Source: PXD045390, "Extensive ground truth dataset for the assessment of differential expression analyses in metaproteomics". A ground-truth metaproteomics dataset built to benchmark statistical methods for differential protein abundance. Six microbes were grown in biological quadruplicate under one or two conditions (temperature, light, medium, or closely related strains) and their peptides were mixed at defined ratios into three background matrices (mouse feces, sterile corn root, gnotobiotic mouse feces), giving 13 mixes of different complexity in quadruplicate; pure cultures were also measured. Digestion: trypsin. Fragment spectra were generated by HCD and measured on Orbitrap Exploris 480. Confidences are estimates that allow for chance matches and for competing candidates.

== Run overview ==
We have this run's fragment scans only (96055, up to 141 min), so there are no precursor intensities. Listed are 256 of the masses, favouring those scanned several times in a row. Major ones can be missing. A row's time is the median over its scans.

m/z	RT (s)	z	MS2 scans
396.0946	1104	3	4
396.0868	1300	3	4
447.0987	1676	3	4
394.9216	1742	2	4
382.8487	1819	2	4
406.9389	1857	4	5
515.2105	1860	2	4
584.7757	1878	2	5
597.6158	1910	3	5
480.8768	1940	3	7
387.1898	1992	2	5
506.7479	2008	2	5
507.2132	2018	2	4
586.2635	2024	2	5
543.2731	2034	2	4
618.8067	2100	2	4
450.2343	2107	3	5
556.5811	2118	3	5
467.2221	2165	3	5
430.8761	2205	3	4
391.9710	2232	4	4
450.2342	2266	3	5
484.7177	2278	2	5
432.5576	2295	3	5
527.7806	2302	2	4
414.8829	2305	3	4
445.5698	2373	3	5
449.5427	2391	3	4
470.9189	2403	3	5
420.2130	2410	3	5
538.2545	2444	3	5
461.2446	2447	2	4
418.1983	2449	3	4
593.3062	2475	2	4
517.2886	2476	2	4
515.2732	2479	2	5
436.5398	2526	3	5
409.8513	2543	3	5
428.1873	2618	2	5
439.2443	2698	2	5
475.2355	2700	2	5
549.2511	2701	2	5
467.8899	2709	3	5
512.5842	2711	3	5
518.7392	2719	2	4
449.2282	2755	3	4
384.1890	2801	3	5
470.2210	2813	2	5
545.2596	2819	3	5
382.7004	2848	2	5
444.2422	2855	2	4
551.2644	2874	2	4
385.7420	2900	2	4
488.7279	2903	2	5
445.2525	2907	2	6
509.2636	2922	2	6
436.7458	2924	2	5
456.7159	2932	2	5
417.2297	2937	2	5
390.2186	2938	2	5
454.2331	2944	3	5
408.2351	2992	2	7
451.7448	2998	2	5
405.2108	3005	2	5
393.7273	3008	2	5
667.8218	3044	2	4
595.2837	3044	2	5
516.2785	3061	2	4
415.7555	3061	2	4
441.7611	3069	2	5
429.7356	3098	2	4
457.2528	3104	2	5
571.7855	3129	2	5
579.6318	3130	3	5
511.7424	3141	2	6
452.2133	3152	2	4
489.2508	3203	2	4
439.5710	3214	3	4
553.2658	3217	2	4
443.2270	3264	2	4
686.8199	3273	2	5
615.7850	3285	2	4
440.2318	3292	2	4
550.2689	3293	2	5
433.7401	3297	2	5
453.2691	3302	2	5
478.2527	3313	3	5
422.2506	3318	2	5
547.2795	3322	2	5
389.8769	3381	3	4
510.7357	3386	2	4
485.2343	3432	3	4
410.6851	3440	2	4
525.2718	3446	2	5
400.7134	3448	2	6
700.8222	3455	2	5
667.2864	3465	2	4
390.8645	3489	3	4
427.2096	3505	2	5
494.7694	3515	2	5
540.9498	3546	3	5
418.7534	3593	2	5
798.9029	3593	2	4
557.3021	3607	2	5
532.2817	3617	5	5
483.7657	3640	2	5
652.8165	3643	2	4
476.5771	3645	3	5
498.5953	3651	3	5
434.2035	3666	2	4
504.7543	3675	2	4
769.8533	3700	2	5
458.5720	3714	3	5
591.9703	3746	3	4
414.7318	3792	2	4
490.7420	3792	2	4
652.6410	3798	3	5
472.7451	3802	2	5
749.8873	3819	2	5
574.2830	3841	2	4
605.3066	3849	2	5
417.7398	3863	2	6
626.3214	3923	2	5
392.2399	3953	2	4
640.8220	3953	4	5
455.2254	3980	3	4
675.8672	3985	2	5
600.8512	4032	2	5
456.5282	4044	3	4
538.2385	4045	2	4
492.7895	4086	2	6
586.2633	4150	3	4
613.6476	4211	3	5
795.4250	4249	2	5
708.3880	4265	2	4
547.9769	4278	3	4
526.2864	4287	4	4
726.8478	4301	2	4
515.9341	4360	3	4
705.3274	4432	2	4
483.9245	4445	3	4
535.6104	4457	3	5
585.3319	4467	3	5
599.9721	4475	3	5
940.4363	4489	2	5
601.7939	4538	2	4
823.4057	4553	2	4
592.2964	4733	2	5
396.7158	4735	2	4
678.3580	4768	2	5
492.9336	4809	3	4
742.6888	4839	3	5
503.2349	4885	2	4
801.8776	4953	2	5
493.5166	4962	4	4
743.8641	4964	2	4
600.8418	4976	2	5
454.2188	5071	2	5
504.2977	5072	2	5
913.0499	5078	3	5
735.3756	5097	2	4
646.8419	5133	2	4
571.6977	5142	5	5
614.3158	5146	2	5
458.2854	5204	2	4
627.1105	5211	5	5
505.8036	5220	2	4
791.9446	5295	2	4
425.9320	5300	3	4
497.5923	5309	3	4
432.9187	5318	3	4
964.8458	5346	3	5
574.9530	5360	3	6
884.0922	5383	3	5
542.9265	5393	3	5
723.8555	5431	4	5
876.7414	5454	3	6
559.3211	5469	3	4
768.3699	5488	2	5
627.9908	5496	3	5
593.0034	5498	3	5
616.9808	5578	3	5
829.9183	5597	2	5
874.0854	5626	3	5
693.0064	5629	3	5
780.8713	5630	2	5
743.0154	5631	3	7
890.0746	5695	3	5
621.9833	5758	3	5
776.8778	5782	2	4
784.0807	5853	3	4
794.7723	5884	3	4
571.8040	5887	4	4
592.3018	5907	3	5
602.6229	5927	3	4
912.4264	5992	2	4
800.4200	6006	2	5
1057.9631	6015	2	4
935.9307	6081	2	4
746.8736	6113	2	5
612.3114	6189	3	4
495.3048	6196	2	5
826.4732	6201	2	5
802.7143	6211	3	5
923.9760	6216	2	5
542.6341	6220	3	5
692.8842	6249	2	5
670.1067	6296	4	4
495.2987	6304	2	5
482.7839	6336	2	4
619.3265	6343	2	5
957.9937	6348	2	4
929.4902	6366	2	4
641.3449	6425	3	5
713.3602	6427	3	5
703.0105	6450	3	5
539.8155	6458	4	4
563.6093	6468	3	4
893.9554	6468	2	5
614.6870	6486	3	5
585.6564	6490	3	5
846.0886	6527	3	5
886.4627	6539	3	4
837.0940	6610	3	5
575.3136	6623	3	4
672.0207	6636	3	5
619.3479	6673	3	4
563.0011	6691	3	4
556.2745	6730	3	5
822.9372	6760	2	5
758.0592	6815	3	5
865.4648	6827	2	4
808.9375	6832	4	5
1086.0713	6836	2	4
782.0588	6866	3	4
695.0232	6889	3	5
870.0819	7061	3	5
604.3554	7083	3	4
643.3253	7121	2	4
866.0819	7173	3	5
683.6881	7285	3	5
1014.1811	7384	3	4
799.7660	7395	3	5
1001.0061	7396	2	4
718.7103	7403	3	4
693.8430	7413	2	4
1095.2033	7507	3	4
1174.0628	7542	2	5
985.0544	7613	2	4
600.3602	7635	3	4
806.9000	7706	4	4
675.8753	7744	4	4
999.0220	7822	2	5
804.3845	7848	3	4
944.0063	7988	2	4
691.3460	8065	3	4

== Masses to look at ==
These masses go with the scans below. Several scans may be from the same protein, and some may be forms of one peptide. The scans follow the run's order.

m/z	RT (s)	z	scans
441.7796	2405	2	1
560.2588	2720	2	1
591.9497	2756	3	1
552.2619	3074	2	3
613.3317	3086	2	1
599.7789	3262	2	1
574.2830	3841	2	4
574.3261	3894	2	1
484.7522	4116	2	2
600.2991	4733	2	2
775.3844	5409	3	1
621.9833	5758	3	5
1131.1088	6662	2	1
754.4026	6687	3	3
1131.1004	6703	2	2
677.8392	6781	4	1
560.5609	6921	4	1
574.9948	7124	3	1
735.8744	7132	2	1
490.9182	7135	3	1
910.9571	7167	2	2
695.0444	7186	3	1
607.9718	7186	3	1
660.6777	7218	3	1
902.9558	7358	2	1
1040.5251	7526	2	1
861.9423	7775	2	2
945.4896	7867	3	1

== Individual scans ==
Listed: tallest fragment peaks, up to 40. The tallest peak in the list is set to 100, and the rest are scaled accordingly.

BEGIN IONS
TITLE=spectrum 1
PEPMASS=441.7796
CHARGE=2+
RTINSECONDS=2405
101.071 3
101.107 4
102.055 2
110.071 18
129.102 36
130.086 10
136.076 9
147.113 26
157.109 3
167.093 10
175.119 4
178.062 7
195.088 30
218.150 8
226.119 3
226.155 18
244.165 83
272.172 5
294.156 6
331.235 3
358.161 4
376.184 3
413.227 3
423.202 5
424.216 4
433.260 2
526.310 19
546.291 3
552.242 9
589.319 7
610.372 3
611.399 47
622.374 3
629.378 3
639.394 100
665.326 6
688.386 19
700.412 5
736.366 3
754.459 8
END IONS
Annotation: y1+ = 147.113, y2+ = 244.165, b5+ = 526.310, b6+ = 639.394, y1-H2O+ = 129.102, y1-NH3+ = 130.086, y2-H2O+ = 226.155, b6-NH3+ = 622.374, a6+ = 611.399, precursor-NH3++ = 433.260, imm. Q = 101.071, imm. K = 101.107
Best match: RLQAGLPK
Probability: 60%

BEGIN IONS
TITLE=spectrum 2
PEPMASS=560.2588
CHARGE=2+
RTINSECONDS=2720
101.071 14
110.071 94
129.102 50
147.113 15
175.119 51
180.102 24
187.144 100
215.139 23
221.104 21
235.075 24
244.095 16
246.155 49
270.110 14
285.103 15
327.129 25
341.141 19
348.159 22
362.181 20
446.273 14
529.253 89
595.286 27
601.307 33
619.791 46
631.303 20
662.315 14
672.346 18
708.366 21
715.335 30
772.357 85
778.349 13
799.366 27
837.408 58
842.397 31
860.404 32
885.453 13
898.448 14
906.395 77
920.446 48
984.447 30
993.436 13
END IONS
Annotation: y1+ = 175.119, y6+ = 715.335, y7+ = 772.357, b2+ = 235.075, b3+ = 348.159
Best match: M[Oxidation]SIGPEEANR
Probability: 90%
Looks chimeric with: HM[Oxidation]EIGESFR [z=2] - b2+ = 285.103, y5+ = 595.286, y6+ = 708.366, y7+ = 837.408, y8+ = 984.447

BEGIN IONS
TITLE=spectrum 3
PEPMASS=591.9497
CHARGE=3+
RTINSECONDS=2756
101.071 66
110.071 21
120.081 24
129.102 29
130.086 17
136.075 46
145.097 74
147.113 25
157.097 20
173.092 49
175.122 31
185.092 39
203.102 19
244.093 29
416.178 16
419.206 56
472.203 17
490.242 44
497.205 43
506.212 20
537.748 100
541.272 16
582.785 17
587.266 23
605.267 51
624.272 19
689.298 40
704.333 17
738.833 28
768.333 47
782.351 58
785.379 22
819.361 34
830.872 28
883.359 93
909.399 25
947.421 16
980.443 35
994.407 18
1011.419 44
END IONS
Annotation: y1+ = 175.122, y3+ = 472.203, y8++ = 537.748, y11++ = 689.298, y12++ = 738.833, y13++ = 782.351, y14++ = 830.872, internal PSVSTD = 587.266, imm. H = 110.071, imm. Y = 136.075
Best match: IPSVSTDPAYRDHC[Carbamidomethyl]R
Probability: 99%
Looks chimeric with: TAQDYDAPM[Oxidation]R [z=2] - b2+ = 173.092, b4+ = 416.178, y3+ = 419.206, y4+ = 490.242, y5+ = 605.267, y6+ = 768.333, y7+ = 883.359, y8+ = 1011.419

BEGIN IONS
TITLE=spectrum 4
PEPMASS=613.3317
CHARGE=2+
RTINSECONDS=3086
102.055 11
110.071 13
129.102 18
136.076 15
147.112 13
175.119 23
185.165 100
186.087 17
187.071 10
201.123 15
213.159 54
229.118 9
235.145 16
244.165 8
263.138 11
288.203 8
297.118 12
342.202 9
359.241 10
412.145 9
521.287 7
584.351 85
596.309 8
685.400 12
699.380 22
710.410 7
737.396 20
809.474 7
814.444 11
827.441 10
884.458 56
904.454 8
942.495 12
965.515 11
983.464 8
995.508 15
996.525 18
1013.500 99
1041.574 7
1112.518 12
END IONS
Annotation: y1+ = 175.119, y2+ = 288.203, y3+ = 359.241, y5+ = 584.351, y6+ = 699.380, y7+ = 827.441, y8+ = 884.458, y9+ = 1013.500, b2+ = 213.159, b3+ = 342.202, a2+ = 185.165, internal GQ = 186.087, internal EG = 187.071, internal VE-CO = 201.123, internal VE = 229.118, imm. E = 102.055
Best match: LVEGQDPQAIR
Probability: 99%

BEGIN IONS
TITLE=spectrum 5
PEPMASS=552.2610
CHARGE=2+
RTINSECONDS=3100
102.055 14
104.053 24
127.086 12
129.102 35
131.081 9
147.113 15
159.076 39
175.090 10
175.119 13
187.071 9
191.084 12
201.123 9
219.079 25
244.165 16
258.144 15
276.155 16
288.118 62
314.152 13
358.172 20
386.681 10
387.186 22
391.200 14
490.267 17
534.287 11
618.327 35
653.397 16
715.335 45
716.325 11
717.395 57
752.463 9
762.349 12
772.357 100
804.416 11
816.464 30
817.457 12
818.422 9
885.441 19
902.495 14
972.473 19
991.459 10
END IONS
Compared with scan 2, the neutral mass is about 16.00 Da lighter. Recurring here: that scan's y1+, y6+ and y7+. Shifted by that mass: that scan's b2+ to 219.079.
Annotation: y1+ = 175.119, y6+ = 715.335, y6++ = 358.172, y7+ = 772.357, y7++ = 386.681, y8+ = 885.441, y9+ = 972.473, b2+ = 219.079, b3-H2O+ = 314.152, a2+ = 191.084, internal SIG = 258.144, imm. E = 102.055, imm. M = 104.053
Best match: MSIGPEEANR
Probability: 99%
Looks chimeric with: TGEVVQVM[Oxidation]PK [z=2] - y1+ = 147.113, b2+ = 159.076, y2+ = 244.165, b3+ = 288.118, b4+ = 387.186, y3+ = 391.200, y4+ = 490.267, y5+ = 618.327, y6+ = 717.395, y7+ = 816.464

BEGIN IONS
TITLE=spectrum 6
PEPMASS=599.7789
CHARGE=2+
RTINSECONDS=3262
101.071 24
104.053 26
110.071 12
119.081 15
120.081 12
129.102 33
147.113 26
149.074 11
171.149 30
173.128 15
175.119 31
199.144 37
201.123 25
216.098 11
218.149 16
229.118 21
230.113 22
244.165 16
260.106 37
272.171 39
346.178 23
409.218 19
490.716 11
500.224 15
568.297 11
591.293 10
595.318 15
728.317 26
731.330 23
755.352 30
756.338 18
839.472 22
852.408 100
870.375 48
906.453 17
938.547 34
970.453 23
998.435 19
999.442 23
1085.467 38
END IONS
Annotation: y1+ = 175.119, y3+ = 409.218, y5+ = 595.318, y6+ = 755.352, y7+ = 870.375, y8+ = 998.435, y9+ = 1085.467, b2+ = 201.123, y8-H2O++ = 490.716, a2+ = 173.128, imm. Q = 101.071, imm. F = 120.081, y8+ isotope = 999.442
Best match: ISQDC[Carbamidomethyl]SVSFR
Probability: 99%

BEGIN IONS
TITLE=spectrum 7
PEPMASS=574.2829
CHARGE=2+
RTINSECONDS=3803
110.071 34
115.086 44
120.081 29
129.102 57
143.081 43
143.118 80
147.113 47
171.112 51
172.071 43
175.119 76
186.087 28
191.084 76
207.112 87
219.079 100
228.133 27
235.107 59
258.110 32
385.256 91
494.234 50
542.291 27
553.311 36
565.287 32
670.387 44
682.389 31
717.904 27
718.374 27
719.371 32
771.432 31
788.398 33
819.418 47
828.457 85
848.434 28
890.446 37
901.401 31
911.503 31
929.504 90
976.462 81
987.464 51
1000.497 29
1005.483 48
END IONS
Annotation: y1+ = 175.119, y7+ = 819.418, y9+ = 1005.483, b2+ = 143.081, b3+ = 258.110, y9-H2O+ = 987.464, a2+ = 115.086
Best match: AADADDLLTSR
Probability: 90%

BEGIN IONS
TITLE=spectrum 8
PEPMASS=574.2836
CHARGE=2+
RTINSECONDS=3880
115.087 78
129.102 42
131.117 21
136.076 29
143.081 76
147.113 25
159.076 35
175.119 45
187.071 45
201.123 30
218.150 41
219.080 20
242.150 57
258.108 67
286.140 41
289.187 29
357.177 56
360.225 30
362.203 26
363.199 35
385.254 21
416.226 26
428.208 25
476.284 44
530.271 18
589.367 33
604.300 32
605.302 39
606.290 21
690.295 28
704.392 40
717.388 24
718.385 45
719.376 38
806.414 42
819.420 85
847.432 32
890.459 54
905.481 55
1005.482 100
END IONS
Same precursor as scan 7. The peaks in common include scan 7's b2+, b3+, y1+, y7+ and y9+.
Annotation: y1+ = 175.119, y3+ = 363.199, y4+ = 476.284, y5+ = 589.367, y6+ = 704.392, y7+ = 819.420, y8+ = 890.459, y9+ = 1005.482, b2+ = 143.081, b3+ = 258.108, a2+ = 115.087, internal AD-CO = 159.076, internal AD = 187.071
Best match: AADADDLLTSR
Probability: 99%

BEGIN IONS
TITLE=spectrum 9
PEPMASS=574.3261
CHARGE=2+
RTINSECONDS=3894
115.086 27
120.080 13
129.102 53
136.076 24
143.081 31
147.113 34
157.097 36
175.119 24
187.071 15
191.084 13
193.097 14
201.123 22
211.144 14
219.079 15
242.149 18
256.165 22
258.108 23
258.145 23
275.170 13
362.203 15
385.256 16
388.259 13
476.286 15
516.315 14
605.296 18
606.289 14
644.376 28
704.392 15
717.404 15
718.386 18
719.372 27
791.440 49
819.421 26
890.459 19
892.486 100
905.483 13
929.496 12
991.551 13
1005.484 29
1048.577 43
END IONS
Annotation: y1+ = 147.113, y2+ = 275.170, y3+ = 388.259, y4+ = 516.315, y5+ = 644.376, y6+ = 791.440, y7+ = 892.486, y8+ = 991.551, y9+ = 1048.577, b2+ = 157.097, b3+ = 256.165, y2-NH3+ = 258.145, a2+ = 129.102, internal VT = 201.123, internal QI = 242.149, imm. F = 120.080
Best match: VGVTFQQIQK
Probability: 99%
Looks chimeric with: AADADDLLTSR [z=2] - b2+ = 143.081, y1+ = 175.119, b3+ = 258.108, y4+ = 476.286, y6+ = 704.392, y7+ = 819.421, y8+ = 890.459, y9+ = 1005.484

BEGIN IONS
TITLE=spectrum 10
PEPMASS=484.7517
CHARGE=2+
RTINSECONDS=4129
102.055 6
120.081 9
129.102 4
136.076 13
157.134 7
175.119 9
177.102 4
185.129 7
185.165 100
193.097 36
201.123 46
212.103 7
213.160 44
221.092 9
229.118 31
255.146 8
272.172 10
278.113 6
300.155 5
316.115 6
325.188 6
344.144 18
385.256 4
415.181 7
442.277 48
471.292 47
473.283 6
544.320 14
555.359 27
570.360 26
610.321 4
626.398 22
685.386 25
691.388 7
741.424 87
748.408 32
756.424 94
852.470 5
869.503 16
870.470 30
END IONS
Annotation: y1+ = 175.119, y4+ = 473.283, y5+ = 544.320, y6+ = 691.388, y7+ = 748.408, b2+ = 221.092, b3+ = 278.113, a2+ = 193.097, imm. F = 120.081, imm. Y = 136.076
Best match: GYGFANALR
Probability: 99%
Looks chimeric with: VEDALGLPR [z=2] - b2+ = 229.118, y2+ = 272.172, b3+ = 344.144, y3+ = 385.256, b4+ = 415.181, y4+ = 442.277, y5+ = 555.359, y6+ = 626.398, y7+ = 741.424, y8+ = 870.470

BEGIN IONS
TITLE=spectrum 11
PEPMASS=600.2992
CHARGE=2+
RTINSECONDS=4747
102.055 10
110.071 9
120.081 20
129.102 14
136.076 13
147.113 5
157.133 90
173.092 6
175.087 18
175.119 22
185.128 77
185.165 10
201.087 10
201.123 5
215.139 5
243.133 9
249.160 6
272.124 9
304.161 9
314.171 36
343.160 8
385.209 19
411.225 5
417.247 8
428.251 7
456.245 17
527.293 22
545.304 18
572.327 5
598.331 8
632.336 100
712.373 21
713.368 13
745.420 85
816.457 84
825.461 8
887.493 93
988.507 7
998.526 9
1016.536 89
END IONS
Annotation: nothing assigned
Best match: no confident match
Some peaks fit a peptide that may have been co-isolated: ALEAALSQIER [z=2] - y1+ = 175.119, b2+ = 185.128, y2+ = 304.161, b3+ = 314.171, b4+ = 385.209, y3+ = 417.247, b5+ = 456.245, y4+ = 545.304, y5+ = 632.336, y6+ = 745.420, y7+ = 816.457, y8+ = 887.493, y9+ = 1016.536

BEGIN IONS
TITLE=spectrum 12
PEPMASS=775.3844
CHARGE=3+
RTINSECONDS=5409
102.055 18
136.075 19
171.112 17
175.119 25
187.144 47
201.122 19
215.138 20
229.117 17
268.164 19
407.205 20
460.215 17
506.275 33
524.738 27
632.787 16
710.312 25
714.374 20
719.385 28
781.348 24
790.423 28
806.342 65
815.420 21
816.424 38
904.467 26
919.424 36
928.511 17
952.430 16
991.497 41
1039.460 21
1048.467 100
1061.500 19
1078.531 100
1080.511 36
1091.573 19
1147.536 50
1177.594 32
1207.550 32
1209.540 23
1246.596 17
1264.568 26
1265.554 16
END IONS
Annotation: y1+ = 175.119, y3+ = 407.205, y4+ = 506.275, y6+ = 719.385, y7+ = 790.423, y8+ = 904.467, y9+ = 991.497, y10+ = 1078.531, y11+ = 1177.594, b7+ = 806.342, b8+ = 919.424, b8++ = 460.215, b9+ = 1048.467, b9++ = 524.738, b10+ = 1147.536, b11+ = 1246.596, y10-NH3+ = 1061.500, y16-NH3++ = 815.420, internal GI = 171.112, internal EV-CO = 201.122, internal EV = 229.117, imm. E = 102.055, imm. Y = 136.075
Best match: RNDYEAGIEVVSSNANVVMTR
Probability: 99%

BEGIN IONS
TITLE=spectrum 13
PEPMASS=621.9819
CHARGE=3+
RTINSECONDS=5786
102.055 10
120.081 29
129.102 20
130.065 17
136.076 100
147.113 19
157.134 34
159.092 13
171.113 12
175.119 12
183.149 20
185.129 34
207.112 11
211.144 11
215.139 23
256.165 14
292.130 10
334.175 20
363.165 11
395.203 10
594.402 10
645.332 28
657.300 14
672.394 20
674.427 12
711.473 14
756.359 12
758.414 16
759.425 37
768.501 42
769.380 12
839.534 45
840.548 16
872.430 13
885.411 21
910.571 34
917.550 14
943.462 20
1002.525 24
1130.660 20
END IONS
Annotation: y1+ = 175.119, y3+ = 395.203, y5+ = 657.300, y6+ = 756.359, y7+ = 885.411, b8+ = 769.380, imm. E = 102.055, imm. F = 120.081, imm. Y = 136.076
Best match: SDKNPGGLPIEVFDGYR
Probability: 90%
Competing matches: RPIQDFDAYLDQLNR [5%]
Looks chimeric with: IGYAAGPIQLIK [z=2] - y1+ = 147.113, b2+ = 171.113, b3+ = 334.175, y6+ = 711.473, y7+ = 768.501, y8+ = 839.534, y9+ = 910.571, y11+ = 1130.660

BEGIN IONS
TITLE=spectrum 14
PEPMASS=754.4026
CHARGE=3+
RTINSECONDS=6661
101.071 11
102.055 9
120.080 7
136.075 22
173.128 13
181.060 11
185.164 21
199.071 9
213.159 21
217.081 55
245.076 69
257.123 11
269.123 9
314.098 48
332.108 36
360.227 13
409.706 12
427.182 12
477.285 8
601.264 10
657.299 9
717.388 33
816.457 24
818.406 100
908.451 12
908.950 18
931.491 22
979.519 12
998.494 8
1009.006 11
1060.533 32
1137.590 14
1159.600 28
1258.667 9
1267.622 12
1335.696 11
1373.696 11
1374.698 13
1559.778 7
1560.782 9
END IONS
Annotation: y6+ = 717.388, y7+ = 816.457, y8+ = 979.519, y10+ = 1137.590, y12+ = 1335.696, b2+ = 213.159, b3+ = 360.227, a2+ = 185.164, internal NPG = 269.123, imm. E = 102.055, imm. F = 120.080, imm. Y = 136.075
Best match: IVFIANPGNPTGTYVSVNEIR
Probability: 90%
Looks chimeric with: DESLGAQWDVVEIPEDMKAK [z=3] - b2+ = 245.076, b3+ = 332.108, y4+ = 477.285, y7+ = 818.406, y8+ = 931.491, y9+ = 1060.533, y10+ = 1159.600, y11+ = 1258.667, y12+ = 1373.696, y13+ = 1559.778

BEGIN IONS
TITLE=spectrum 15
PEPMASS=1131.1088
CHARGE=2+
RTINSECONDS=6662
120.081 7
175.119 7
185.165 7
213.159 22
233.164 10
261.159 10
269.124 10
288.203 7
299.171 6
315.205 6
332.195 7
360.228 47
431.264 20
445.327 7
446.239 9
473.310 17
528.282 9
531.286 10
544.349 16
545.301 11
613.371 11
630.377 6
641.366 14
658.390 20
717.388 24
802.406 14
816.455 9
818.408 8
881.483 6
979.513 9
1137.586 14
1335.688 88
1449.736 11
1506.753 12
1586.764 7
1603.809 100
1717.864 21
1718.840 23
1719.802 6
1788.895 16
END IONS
The same neutral mass as scan 14, at another charge and at about the same time. Shared peaks include scan 14's b2+, b3+, y6+, y7+, y8+, y10+ and y12+.
Annotation: y1+ = 175.119, y2+ = 288.203, y4+ = 531.286, y6+ = 717.388, y7+ = 816.455, y8+ = 979.513, y10+ = 1137.586, y12+ = 1335.688, y13+ = 1449.736, y14+ = 1506.753, y15+ = 1603.809, y15++ = 802.406, y16+ = 1717.864, y17+ = 1788.895, b2+ = 213.159, b3+ = 360.228, b4+ = 473.310, b5+ = 544.349, b6+ = 658.390, y15-NH3+ = 1586.764, b6-NH3+ = 641.366, a2+ = 185.165, internal FI-CO = 233.164, internal FI = 261.159, internal NPG = 269.124, internal IAN = 299.171, internal FIA = 332.195, internal VFIA = 431.264, internal FIAN = 446.239, imm. F = 120.081
Best match: IVFIANPGNPTGTYVSVNEIR
Probability: 90%

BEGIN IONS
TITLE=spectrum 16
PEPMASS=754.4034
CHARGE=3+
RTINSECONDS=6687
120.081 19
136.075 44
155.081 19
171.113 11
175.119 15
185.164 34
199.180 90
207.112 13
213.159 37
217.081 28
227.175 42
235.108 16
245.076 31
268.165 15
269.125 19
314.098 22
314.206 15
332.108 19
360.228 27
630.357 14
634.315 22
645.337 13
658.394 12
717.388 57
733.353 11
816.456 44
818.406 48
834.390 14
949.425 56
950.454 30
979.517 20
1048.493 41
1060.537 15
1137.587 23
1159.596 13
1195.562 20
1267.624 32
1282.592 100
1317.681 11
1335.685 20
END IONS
The same precursor as scan 14 and at about the same time. Recurring here: that scan's b2+, b3+, y6+, y7+, y8+, y10+ and y12+.
Annotation: y1+ = 175.119, y5+ = 630.357, y6+ = 717.388, y7+ = 816.456, y8+ = 979.517, y10+ = 1137.587, y12+ = 1335.685, b2+ = 213.159, b3+ = 360.228, b6+ = 658.394, y12-H2O+ = 1317.681, a2+ = 185.164, internal NPG = 269.125, imm. F = 120.081, imm. Y = 136.075
Best match: IVFIANPGNPTGTYVSVNEIR
Probability: 99%
Looks chimeric with: LISFVDTAEEAWK [z=2] - b2+ = 227.175, b3+ = 314.206, y6+ = 733.353, y8+ = 949.425, y9+ = 1048.493, y10+ = 1195.562, y11+ = 1282.592

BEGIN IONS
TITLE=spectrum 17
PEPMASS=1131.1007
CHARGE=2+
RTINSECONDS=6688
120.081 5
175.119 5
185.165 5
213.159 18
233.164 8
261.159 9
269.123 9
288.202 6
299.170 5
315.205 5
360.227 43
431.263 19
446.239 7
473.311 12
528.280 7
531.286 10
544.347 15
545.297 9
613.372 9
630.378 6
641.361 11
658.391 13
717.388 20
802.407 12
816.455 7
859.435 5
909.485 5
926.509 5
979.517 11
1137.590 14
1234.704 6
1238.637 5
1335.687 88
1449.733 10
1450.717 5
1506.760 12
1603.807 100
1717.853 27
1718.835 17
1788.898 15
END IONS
The same neutral mass as scan 14, at another charge and at about the same time. The peaks in common include that scan's b2+, b3+, y6+, y7+, y8+, y10+ and y12+.
Annotation: y1+ = 175.119, y2+ = 288.202, y4+ = 531.286, y6+ = 717.388, y7+ = 816.455, y8+ = 979.517, y10+ = 1137.590, y11+ = 1238.637, y12+ = 1335.687, y13+ = 1449.733, y14+ = 1506.760, y15+ = 1603.807, y15++ = 802.407, y16+ = 1717.853, y16++ = 859.435, y17+ = 1788.898, b2+ = 213.159, b3+ = 360.227, b4+ = 473.311, b5+ = 544.347, b6+ = 658.391, b9+ = 926.509, b6-NH3+ = 641.361, b9-NH3+ = 909.485, a2+ = 185.165, internal FI-CO = 233.164, internal FI = 261.159, internal NPG = 269.123, internal IAN = 299.170, internal VFIA = 431.263, internal FIAN = 446.239, imm. F = 120.081
Best match: IVFIANPGNPTGTYVSVNEIR
Probability: 99%

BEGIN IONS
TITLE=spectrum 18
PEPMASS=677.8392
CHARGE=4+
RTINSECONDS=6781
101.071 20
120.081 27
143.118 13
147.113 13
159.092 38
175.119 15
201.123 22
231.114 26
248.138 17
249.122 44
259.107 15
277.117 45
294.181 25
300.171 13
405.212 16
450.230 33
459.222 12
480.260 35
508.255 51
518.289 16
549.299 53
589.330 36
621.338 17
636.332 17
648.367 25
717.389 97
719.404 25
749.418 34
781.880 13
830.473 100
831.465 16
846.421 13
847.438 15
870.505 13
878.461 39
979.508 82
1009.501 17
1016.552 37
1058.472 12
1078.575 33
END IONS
Annotation: nothing assigned
Best match: unassigned
Some peaks fit a peptide that may have been co-isolated: EFVTELNEVFK [z=2] - y1+ = 147.113, b2+ = 277.117, y2+ = 294.181, y5+ = 636.332, y6+ = 749.418, y7+ = 878.461, y8+ = 979.508, y9+ = 1078.575

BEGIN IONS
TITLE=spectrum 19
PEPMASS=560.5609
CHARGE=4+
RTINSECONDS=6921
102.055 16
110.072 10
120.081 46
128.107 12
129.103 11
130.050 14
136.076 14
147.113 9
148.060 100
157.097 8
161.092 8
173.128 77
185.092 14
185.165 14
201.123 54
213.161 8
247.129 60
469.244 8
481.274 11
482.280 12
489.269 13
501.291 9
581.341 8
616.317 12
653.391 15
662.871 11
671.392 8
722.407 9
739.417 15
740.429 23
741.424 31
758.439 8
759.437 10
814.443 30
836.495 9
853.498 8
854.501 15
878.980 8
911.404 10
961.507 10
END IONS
Annotation: y7+ = 814.443, y8+ = 961.507, y11++ = 662.871, b2+ = 201.123, a2+ = 173.128, internal PSVAN = 469.244, imm. E = 102.055, imm. H = 110.072, imm. F = 120.081
Best match: VTPSVANFVLIHFPEIDGKR
Probability: 60%

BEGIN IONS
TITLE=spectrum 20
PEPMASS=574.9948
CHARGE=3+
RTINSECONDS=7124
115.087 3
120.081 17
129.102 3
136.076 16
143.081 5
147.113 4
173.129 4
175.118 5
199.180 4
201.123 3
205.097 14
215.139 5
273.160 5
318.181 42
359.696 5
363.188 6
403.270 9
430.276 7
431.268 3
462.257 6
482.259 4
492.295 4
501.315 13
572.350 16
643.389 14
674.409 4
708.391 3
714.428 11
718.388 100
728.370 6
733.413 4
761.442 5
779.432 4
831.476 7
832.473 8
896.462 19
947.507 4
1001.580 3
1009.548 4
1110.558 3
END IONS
Annotation: y1+ = 175.118, y4+ = 430.276, y5+ = 501.315, y6+ = 572.350, y7+ = 643.389, y8+ = 714.428, b7+ = 728.370, b9+ = 896.462, b10+ = 1009.548, imm. F = 120.081
Best match: APFNLNAPAIAAAAAAIR
Probability: 90%
Looks chimeric with: FGLIPEFIGR [z=2] - b2+ = 205.097, b3+ = 318.181, b4+ = 431.268, y4+ = 492.295, y6+ = 718.388, y7+ = 831.476, y9+ = 1001.580

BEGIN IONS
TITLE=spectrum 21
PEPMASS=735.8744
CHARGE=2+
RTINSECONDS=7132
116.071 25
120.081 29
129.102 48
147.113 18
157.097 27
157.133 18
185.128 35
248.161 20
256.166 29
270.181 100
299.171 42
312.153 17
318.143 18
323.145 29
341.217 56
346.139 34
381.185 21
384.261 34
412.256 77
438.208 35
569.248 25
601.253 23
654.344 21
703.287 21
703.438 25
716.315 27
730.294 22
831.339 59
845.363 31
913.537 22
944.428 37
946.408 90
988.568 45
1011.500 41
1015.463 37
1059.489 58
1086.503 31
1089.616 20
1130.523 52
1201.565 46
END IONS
Annotation: y1+ = 116.071, y3+ = 381.185, y4+ = 438.208, y5+ = 569.248, y6+ = 716.315, y7+ = 845.363, y8+ = 946.408, y9+ = 1059.489, y10+ = 1130.523, y11+ = 1201.565, b2+ = 157.097, b3+ = 270.181, b4+ = 341.217, b5+ = 412.256, a2+ = 129.102, a5+ = 384.261, internal IA-CO = 157.133, internal IA = 185.128, internal IAA = 256.166, internal GHQ = 323.145, imm. F = 120.081
Best match: GVIAALTEFMGHQP
Probability: 99%

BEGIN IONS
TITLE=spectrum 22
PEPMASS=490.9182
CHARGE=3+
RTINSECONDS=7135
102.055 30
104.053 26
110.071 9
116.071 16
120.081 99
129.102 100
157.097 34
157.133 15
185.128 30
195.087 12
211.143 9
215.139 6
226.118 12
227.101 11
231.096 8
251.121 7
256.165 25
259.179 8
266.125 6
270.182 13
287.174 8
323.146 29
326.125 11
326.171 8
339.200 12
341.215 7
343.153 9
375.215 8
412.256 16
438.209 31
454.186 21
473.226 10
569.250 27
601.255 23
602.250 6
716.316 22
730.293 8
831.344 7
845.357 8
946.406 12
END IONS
Same neutral mass as scan 21, at another charge and at about the same time. Recurring here: scan 21's b4+, b5+, y1+, y4+, y5+, y6+, y7+ and y8+.
Annotation: y1+ = 116.071, y4+ = 438.209, y5+ = 569.250, y6+ = 716.316, y7+ = 845.357, y8+ = 946.406, b2+ = 157.097, b3+ = 270.182, b4+ = 341.215, b5+ = 412.256, y2-H2O+ = 226.118, y2-NH3+ = 227.101, a2+ = 129.102, internal IA-CO = 157.133, internal IA = 185.128, internal GH = 195.087, internal LT = 215.139, internal TE = 231.096, internal IAA = 256.165, internal HQ = 266.125, internal GHQ = 323.146, internal MGHQ = 454.186, imm. E = 102.055, imm. M = 104.053, imm. H = 110.071, imm. F = 120.081
Best match: GVIAALTEFMGHQP
Probability: 99%

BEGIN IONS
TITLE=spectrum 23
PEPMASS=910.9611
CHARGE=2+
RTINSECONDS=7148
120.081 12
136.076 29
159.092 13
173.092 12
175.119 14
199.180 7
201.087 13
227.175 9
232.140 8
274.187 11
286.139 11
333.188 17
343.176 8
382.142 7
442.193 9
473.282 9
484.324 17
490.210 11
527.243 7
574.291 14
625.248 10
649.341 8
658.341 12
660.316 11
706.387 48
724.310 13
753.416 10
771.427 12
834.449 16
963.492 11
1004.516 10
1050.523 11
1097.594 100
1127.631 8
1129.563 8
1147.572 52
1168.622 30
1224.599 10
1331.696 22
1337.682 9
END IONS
Annotation: y1+ = 175.119, y4+ = 473.282, y10+ = 1097.594, y11+ = 1168.622, y12+ = 1331.696, b3+ = 343.176, b4+ = 490.210, b6+ = 724.310, b6-CH4SO+ = 660.316, internal VDA = 286.139, internal M[Oxidation]YA = 382.142, imm. Y = 136.076, imm. W = 159.092
Best match: VGWM[Oxidation]YAPAEIVDALNR
Probability: 90%
Looks chimeric with: AESGSLLLIPTAEGHLGGALYGLGTNPSEQPYITGR [z=4] - b2+ = 201.087, y2+ = 232.140, y3+ = 333.188, b7+ = 658.341, y6+ = 706.387, b8+ = 771.427, y7+ = 834.449, y8+ = 963.492, y9+ = 1050.523, y10+ = 1147.572

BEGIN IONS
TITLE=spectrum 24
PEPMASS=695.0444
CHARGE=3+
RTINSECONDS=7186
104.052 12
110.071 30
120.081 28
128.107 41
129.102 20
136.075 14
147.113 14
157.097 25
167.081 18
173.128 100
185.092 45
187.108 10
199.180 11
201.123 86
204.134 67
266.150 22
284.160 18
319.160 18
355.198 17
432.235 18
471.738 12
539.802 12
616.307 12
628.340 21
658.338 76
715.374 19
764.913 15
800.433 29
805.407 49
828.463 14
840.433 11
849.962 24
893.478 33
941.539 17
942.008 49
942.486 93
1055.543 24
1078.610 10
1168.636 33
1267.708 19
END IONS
Annotation: y1+ = 147.113, y2+ = 204.134, y3+ = 319.160, y6+ = 658.338, y7+ = 805.407, y8++ = 471.738, y9+ = 1055.543, y10+ = 1168.636, y11+ = 1267.708, y13++ = 764.913, y14++ = 800.433, y15++ = 849.962, y16++ = 893.478, y17++ = 942.008, y17+++ = 628.340, b2+ = 201.123, y1-H2O+ = 129.102, y2-NH3+ = 187.108, a2+ = 173.128, internal PS-CO = 157.097, internal PS-H2O = 167.081, internal PS = 185.092, internal PSV-H2O = 266.150, internal PSV = 284.160, internal PSVA = 355.198, internal PSVANF = 616.307, imm. H = 110.071, imm. F = 120.081
Best match: VTPSVANFVLIHFPEIDGK
Probability: 99%

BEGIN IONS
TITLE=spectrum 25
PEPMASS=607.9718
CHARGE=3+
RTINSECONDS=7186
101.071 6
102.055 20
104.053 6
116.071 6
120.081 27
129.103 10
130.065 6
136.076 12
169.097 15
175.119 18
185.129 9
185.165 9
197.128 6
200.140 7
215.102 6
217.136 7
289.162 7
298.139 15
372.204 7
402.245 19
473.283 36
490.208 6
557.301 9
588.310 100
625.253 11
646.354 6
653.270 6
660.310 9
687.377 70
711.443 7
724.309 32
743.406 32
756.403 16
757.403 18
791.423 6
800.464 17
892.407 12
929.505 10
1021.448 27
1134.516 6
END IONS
Annotation: y1+ = 175.119, y2+ = 289.162, y3+ = 402.245, y4+ = 473.283, y5+ = 588.310, y6+ = 687.377, y7+ = 800.464, y8+ = 929.505, b4+ = 490.208, b5+ = 653.270, b6+ = 724.309, b8+ = 892.407, b9+ = 1021.448, b10+ = 1134.516, b6-CH4SO+ = 660.310, a2+ = 129.103, internal AP = 169.097, internal AL = 185.129, internal VD = 215.102, internal PAE = 298.139, imm. E = 102.055, imm. M = 104.053, imm. Y = 136.076
Best match: VGWM[Oxidation]YAPAEIVDALNR as its M+1 isotope
Probability: 99%

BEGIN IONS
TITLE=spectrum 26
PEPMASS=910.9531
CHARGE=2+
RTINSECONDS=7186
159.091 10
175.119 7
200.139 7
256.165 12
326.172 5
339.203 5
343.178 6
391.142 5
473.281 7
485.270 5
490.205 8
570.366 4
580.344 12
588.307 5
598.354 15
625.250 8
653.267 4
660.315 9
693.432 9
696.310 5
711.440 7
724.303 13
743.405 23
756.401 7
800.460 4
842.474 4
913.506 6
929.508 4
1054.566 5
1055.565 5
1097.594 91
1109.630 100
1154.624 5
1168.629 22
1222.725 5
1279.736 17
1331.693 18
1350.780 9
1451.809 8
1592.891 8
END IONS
The same precursor as scan 23. Recurring here: that scan's b3+, b4+, b6+, y1+, y4+, y10+, y11+ and y12+.
Annotation: y1+ = 175.119, y4+ = 473.281, y5+ = 588.307, y7+ = 800.460, y8+ = 929.508, y10+ = 1097.594, y11+ = 1168.629, y12+ = 1331.693, b3+ = 343.178, b4+ = 490.205, b5+ = 653.267, b6+ = 724.303, b6-CH4SO+ = 660.315, internal GWM[Oxidation] = 391.142, imm. W = 159.091
Best match: VGWM[Oxidation]YAPAEIVDALNR
Probability: 99%
Looks chimeric with: LAALTAGLPVAVPGVSIDR [z=2] - b3+ = 256.165, b7+ = 598.354, b8+ = 711.440, y7+ = 743.405, y8+ = 842.474, y9+ = 913.506, y11+ = 1109.630, y13+ = 1279.736, y15+ = 1451.809

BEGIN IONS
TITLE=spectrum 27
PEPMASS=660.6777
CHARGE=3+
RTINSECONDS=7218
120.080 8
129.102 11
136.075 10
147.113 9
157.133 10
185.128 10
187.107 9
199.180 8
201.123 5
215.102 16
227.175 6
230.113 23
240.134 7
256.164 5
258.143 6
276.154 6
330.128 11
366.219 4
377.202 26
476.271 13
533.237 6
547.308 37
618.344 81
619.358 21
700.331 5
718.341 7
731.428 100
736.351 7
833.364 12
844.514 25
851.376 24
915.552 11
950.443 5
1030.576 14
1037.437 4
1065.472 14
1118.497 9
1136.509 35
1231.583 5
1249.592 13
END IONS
Annotation: y1+ = 147.113, y2+ = 276.154, y3+ = 377.202, y4+ = 476.271, y5+ = 547.308, y6+ = 618.344, y7+ = 731.428, y7++ = 366.219, y8+ = 844.514, y9+ = 915.552, y10+ = 1030.576, b2+ = 258.143, b6+ = 736.351, b7+ = 851.376, b8+ = 950.443, b9+ = 1065.472, b9++ = 533.237, b10+ = 1136.509, b11+ = 1249.592, y1-H2O+ = 129.102, b2-H2O+ = 240.134, b6-H2O+ = 718.341, b7-H2O+ = 833.364, b10-H2O+ = 1118.497, b11-H2O+ = 1231.583, internal AI-CO = 157.133, internal AI = 185.128, internal VD-CO = 187.107, internal IL-CO = 199.180, internal TV = 201.123, internal VD = 215.102, internal IL = 227.175, internal LAA = 256.164, internal DVD = 330.128, imm. Y = 136.075
Best match: EKDYTVDVDAILAAVTEK
Probability: 99%

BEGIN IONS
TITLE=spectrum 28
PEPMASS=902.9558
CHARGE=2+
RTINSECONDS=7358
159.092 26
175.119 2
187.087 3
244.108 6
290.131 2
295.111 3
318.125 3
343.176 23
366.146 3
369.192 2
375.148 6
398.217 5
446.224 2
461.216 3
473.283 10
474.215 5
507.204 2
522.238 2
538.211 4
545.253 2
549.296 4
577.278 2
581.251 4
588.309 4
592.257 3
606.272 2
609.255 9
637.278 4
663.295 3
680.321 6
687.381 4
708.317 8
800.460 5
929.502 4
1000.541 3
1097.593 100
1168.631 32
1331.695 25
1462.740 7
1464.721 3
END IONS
Relative to scan 26, the neutral mass is about 15.99 Da lighter. Shared peaks include that scan's y1+, y4+, y5+, y7+, y8+, y10+, y11+ and y12+. Shifted by that mass: scan 26's b4+ to 474.215, b5+ to 637.278, b6+ to 708.317.
Annotation: y1+ = 175.119, y4+ = 473.283, y5+ = 588.309, y6+ = 687.381, y7+ = 800.460, y8+ = 929.502, y9+ = 1000.541, y10+ = 1097.593, y10++ = 549.296, y11+ = 1168.631, y12+ = 1331.695, y13+ = 1462.740, b3+ = 343.176, b4+ = 474.215, b5+ = 637.278, b6+ = 708.317, a4+ = 446.224, a6+ = 680.321, internal GW = 244.108, internal WM-CO = 290.131, internal MY = 295.111, internal WM = 318.125, internal MYA = 366.146, internal GWM = 375.148, internal GWMY = 538.211, imm. W = 159.092
Best match: VGWMYAPAEIVDALNR
Probability: 99%

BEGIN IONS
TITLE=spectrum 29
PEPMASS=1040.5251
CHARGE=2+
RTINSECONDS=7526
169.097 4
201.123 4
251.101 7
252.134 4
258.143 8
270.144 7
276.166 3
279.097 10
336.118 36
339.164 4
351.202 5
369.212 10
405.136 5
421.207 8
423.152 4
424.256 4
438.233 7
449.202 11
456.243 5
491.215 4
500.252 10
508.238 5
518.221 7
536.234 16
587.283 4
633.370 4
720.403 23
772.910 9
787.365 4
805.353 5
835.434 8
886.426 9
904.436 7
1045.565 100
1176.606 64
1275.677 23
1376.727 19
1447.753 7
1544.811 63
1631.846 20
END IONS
Annotation: y2+ = 276.166, y5+ = 633.370, y6+ = 720.403, y7+ = 835.434, y9+ = 1045.565, y10+ = 1176.606, y11+ = 1275.677, y12+ = 1376.727, y13+ = 1447.753, y14+ = 1544.811, y14++ = 772.910, y15+ = 1631.846, b2+ = 279.097, b3+ = 336.118, b4+ = 449.202, b5+ = 536.234, b9+ = 904.436, b5-H2O+ = 518.221, b8-H2O+ = 787.365, b9-H2O+ = 886.426, a2+ = 251.101, a4+ = 421.207, a5+ = 508.238, internal PA = 169.097, internal LS = 201.123, internal PAT-H2O = 252.134, internal GLS = 258.143, internal PAT = 270.144, internal LSPA = 369.212, internal PATVM = 500.252
Best match: DYGLSPATVMPIDSPFLTR
Probability: 99%

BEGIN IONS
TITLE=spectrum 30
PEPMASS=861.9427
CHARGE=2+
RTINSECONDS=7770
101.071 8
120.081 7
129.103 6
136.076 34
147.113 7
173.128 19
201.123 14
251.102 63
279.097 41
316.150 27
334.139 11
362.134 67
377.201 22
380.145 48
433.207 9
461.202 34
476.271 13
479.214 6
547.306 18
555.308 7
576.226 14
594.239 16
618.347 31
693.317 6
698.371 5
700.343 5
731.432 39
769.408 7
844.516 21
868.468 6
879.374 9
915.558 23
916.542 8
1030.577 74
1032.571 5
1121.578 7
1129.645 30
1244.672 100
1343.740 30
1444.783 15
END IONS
Relative to scan 27, this peptide measures about 257.14 Da lighter. Shared peaks include that scan's y3+, y4+, y5+, y6+, y7+, y8+, y9+ and y10+. Moved by the same mass: that scan's b6+ to 479.214 (b4+ here), b7+ to 594.239 (b5+ here), b8+ to 693.317 (b6+ here), b10+ to 879.374 (b8+ here).
Annotation: y1+ = 147.113, y3+ = 377.201, y4+ = 476.271, y5+ = 547.306, y6+ = 618.347, y7+ = 731.432, y8+ = 844.516, y9+ = 915.558, y10+ = 1030.577, y11+ = 1129.645, y12+ = 1244.672, y13+ = 1343.740, y14+ = 1444.783, b2+ = 279.097, b3+ = 380.145, b4+ = 479.214, b5+ = 594.239, b6+ = 693.317, b8+ = 879.374, y1-H2O+ = 129.103, b3-H2O+ = 362.134, b4-H2O+ = 461.202, b5-H2O+ = 576.226, a2+ = 251.102, internal TV-CO = 173.128, internal TV = 201.123, internal TVD = 316.150, imm. Y = 136.076
Best match: DYTVDVDAILAAVTEK
Probability: 99%

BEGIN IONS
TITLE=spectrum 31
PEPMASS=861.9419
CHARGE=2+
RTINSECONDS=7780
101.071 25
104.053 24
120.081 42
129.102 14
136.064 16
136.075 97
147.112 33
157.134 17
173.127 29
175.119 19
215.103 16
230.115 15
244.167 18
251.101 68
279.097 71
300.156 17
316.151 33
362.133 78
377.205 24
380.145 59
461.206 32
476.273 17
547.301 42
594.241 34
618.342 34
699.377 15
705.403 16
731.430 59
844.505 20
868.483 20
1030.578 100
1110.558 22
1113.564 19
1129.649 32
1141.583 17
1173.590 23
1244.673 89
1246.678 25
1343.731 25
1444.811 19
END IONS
Same precursor as scan 30 and at about the same time. Shared peaks include scan 30's y6+, y7+, y8+, y10+, y11+, y12+, y13+ and y14+.
Annotation: y1+ = 147.112, y3+ = 377.205, y4+ = 476.273, y5+ = 547.301, y6+ = 618.342, y7+ = 731.430, y8+ = 844.505, y10+ = 1030.578, y11+ = 1129.649, y12+ = 1244.673, y13+ = 1343.731, y14+ = 1444.811, b2+ = 279.097, b3+ = 380.145, b5+ = 594.241, y1-H2O+ = 129.102, b3-H2O+ = 362.133, b4-H2O+ = 461.206, a2+ = 251.101, internal VD = 215.103, internal DAI = 300.156, internal TVD = 316.151, imm. Y = 136.075
Best match: DYTVDVDAILAAVTEK
Probability: 99%

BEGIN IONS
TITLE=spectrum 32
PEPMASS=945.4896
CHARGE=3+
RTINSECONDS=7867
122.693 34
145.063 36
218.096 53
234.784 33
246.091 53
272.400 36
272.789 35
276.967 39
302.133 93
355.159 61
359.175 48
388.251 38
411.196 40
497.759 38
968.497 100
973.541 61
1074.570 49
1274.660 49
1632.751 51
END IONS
Annotation: nothing assigned
Best match: unassigned

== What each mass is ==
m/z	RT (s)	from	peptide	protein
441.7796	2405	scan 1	RLQAGLPK (uncertain)	hisC, if the peptide is right
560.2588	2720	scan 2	M[Oxidation]SIGPEEANR	hisC
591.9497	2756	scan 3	IPSVSTDPAYRDHC[Carbamidomethyl]R	Peptidase (Q1MHQ9)
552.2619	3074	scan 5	MSIGPEEANR	hisC
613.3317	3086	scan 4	LVEGQDPQAIR	Peptidase (Q1MHQ9)
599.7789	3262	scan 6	ISQDC[Carbamidomethyl]SVSFR	Peptidase (Q1MHQ9)
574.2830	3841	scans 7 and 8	AADADDLLTSR	hisC
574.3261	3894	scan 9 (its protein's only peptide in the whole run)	VGVTFQQIQK	HTH family transcriptional regulator (Q1M5D4) (rests on one peptide)
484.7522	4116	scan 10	GYGFANALR	hisC
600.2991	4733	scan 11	unknown	-
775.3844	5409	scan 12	RNDYEAGIEVVSSNANVVMTR	hisC
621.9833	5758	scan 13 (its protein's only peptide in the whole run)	SDKNPGGLPIEVFDGYR	cpo2 (rests on one peptide)
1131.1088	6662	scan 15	IVFIANPGNPTGTYVSVNEIR	hisC
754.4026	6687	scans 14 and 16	IVFIANPGNPTGTYVSVNEIR	hisC
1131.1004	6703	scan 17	IVFIANPGNPTGTYVSVNEIR	hisC
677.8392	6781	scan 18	unknown	-
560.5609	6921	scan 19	VTPSVANFVLIHFPEIDGKR (uncertain)	hisC, if the peptide is right
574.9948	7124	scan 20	APFNLNAPAIAAAAAAIR	hisC
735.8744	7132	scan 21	GVIAALTEFMGHQP	hisC
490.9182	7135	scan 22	GVIAALTEFMGHQP	hisC
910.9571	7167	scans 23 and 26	VGWM[Oxidation]YAPAEIVDALNR	hisC
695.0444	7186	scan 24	VTPSVANFVLIHFPEIDGK	hisC
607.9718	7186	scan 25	VGWM[Oxidation]YAPAEIVDALNR as its M+1 isotope	hisC
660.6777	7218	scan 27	EKDYTVDVDAILAAVTEK	hisC
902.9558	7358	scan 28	VGWMYAPAEIVDALNR	hisC
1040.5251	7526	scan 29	DYGLSPATVMPIDSPFLTR	Peptidase (Q1MHQ9)
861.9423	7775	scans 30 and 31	DYTVDVDAILAAVTEK	hisC
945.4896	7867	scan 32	unknown	-

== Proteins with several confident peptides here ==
- Scans 2, 5, 7, 8, 10, 12, 14, 15, 16, 17, 20, 21, 22, 23, 24, 25, 26, 27, 28, 30 and 31: 11 peptides of Histidinol-phosphate aminotransferase (hisC, A0A8G2IW51, Rhizobium leguminosarum). These scans cover residues 136-153, 156-176, 200-220, 233-248, 251-268, 298-316, 318-328 and 337-369 of its 369 residues. Scans 1 and 19 may belong here too.
- Scans 3, 4, 6 and 29: 4 peptides of Peptidase (RL2009, Q1MHQ9, Rhizobium johnstonii). These scans cover residues 33-47, 340-350 and 361-389 of its 465 residues.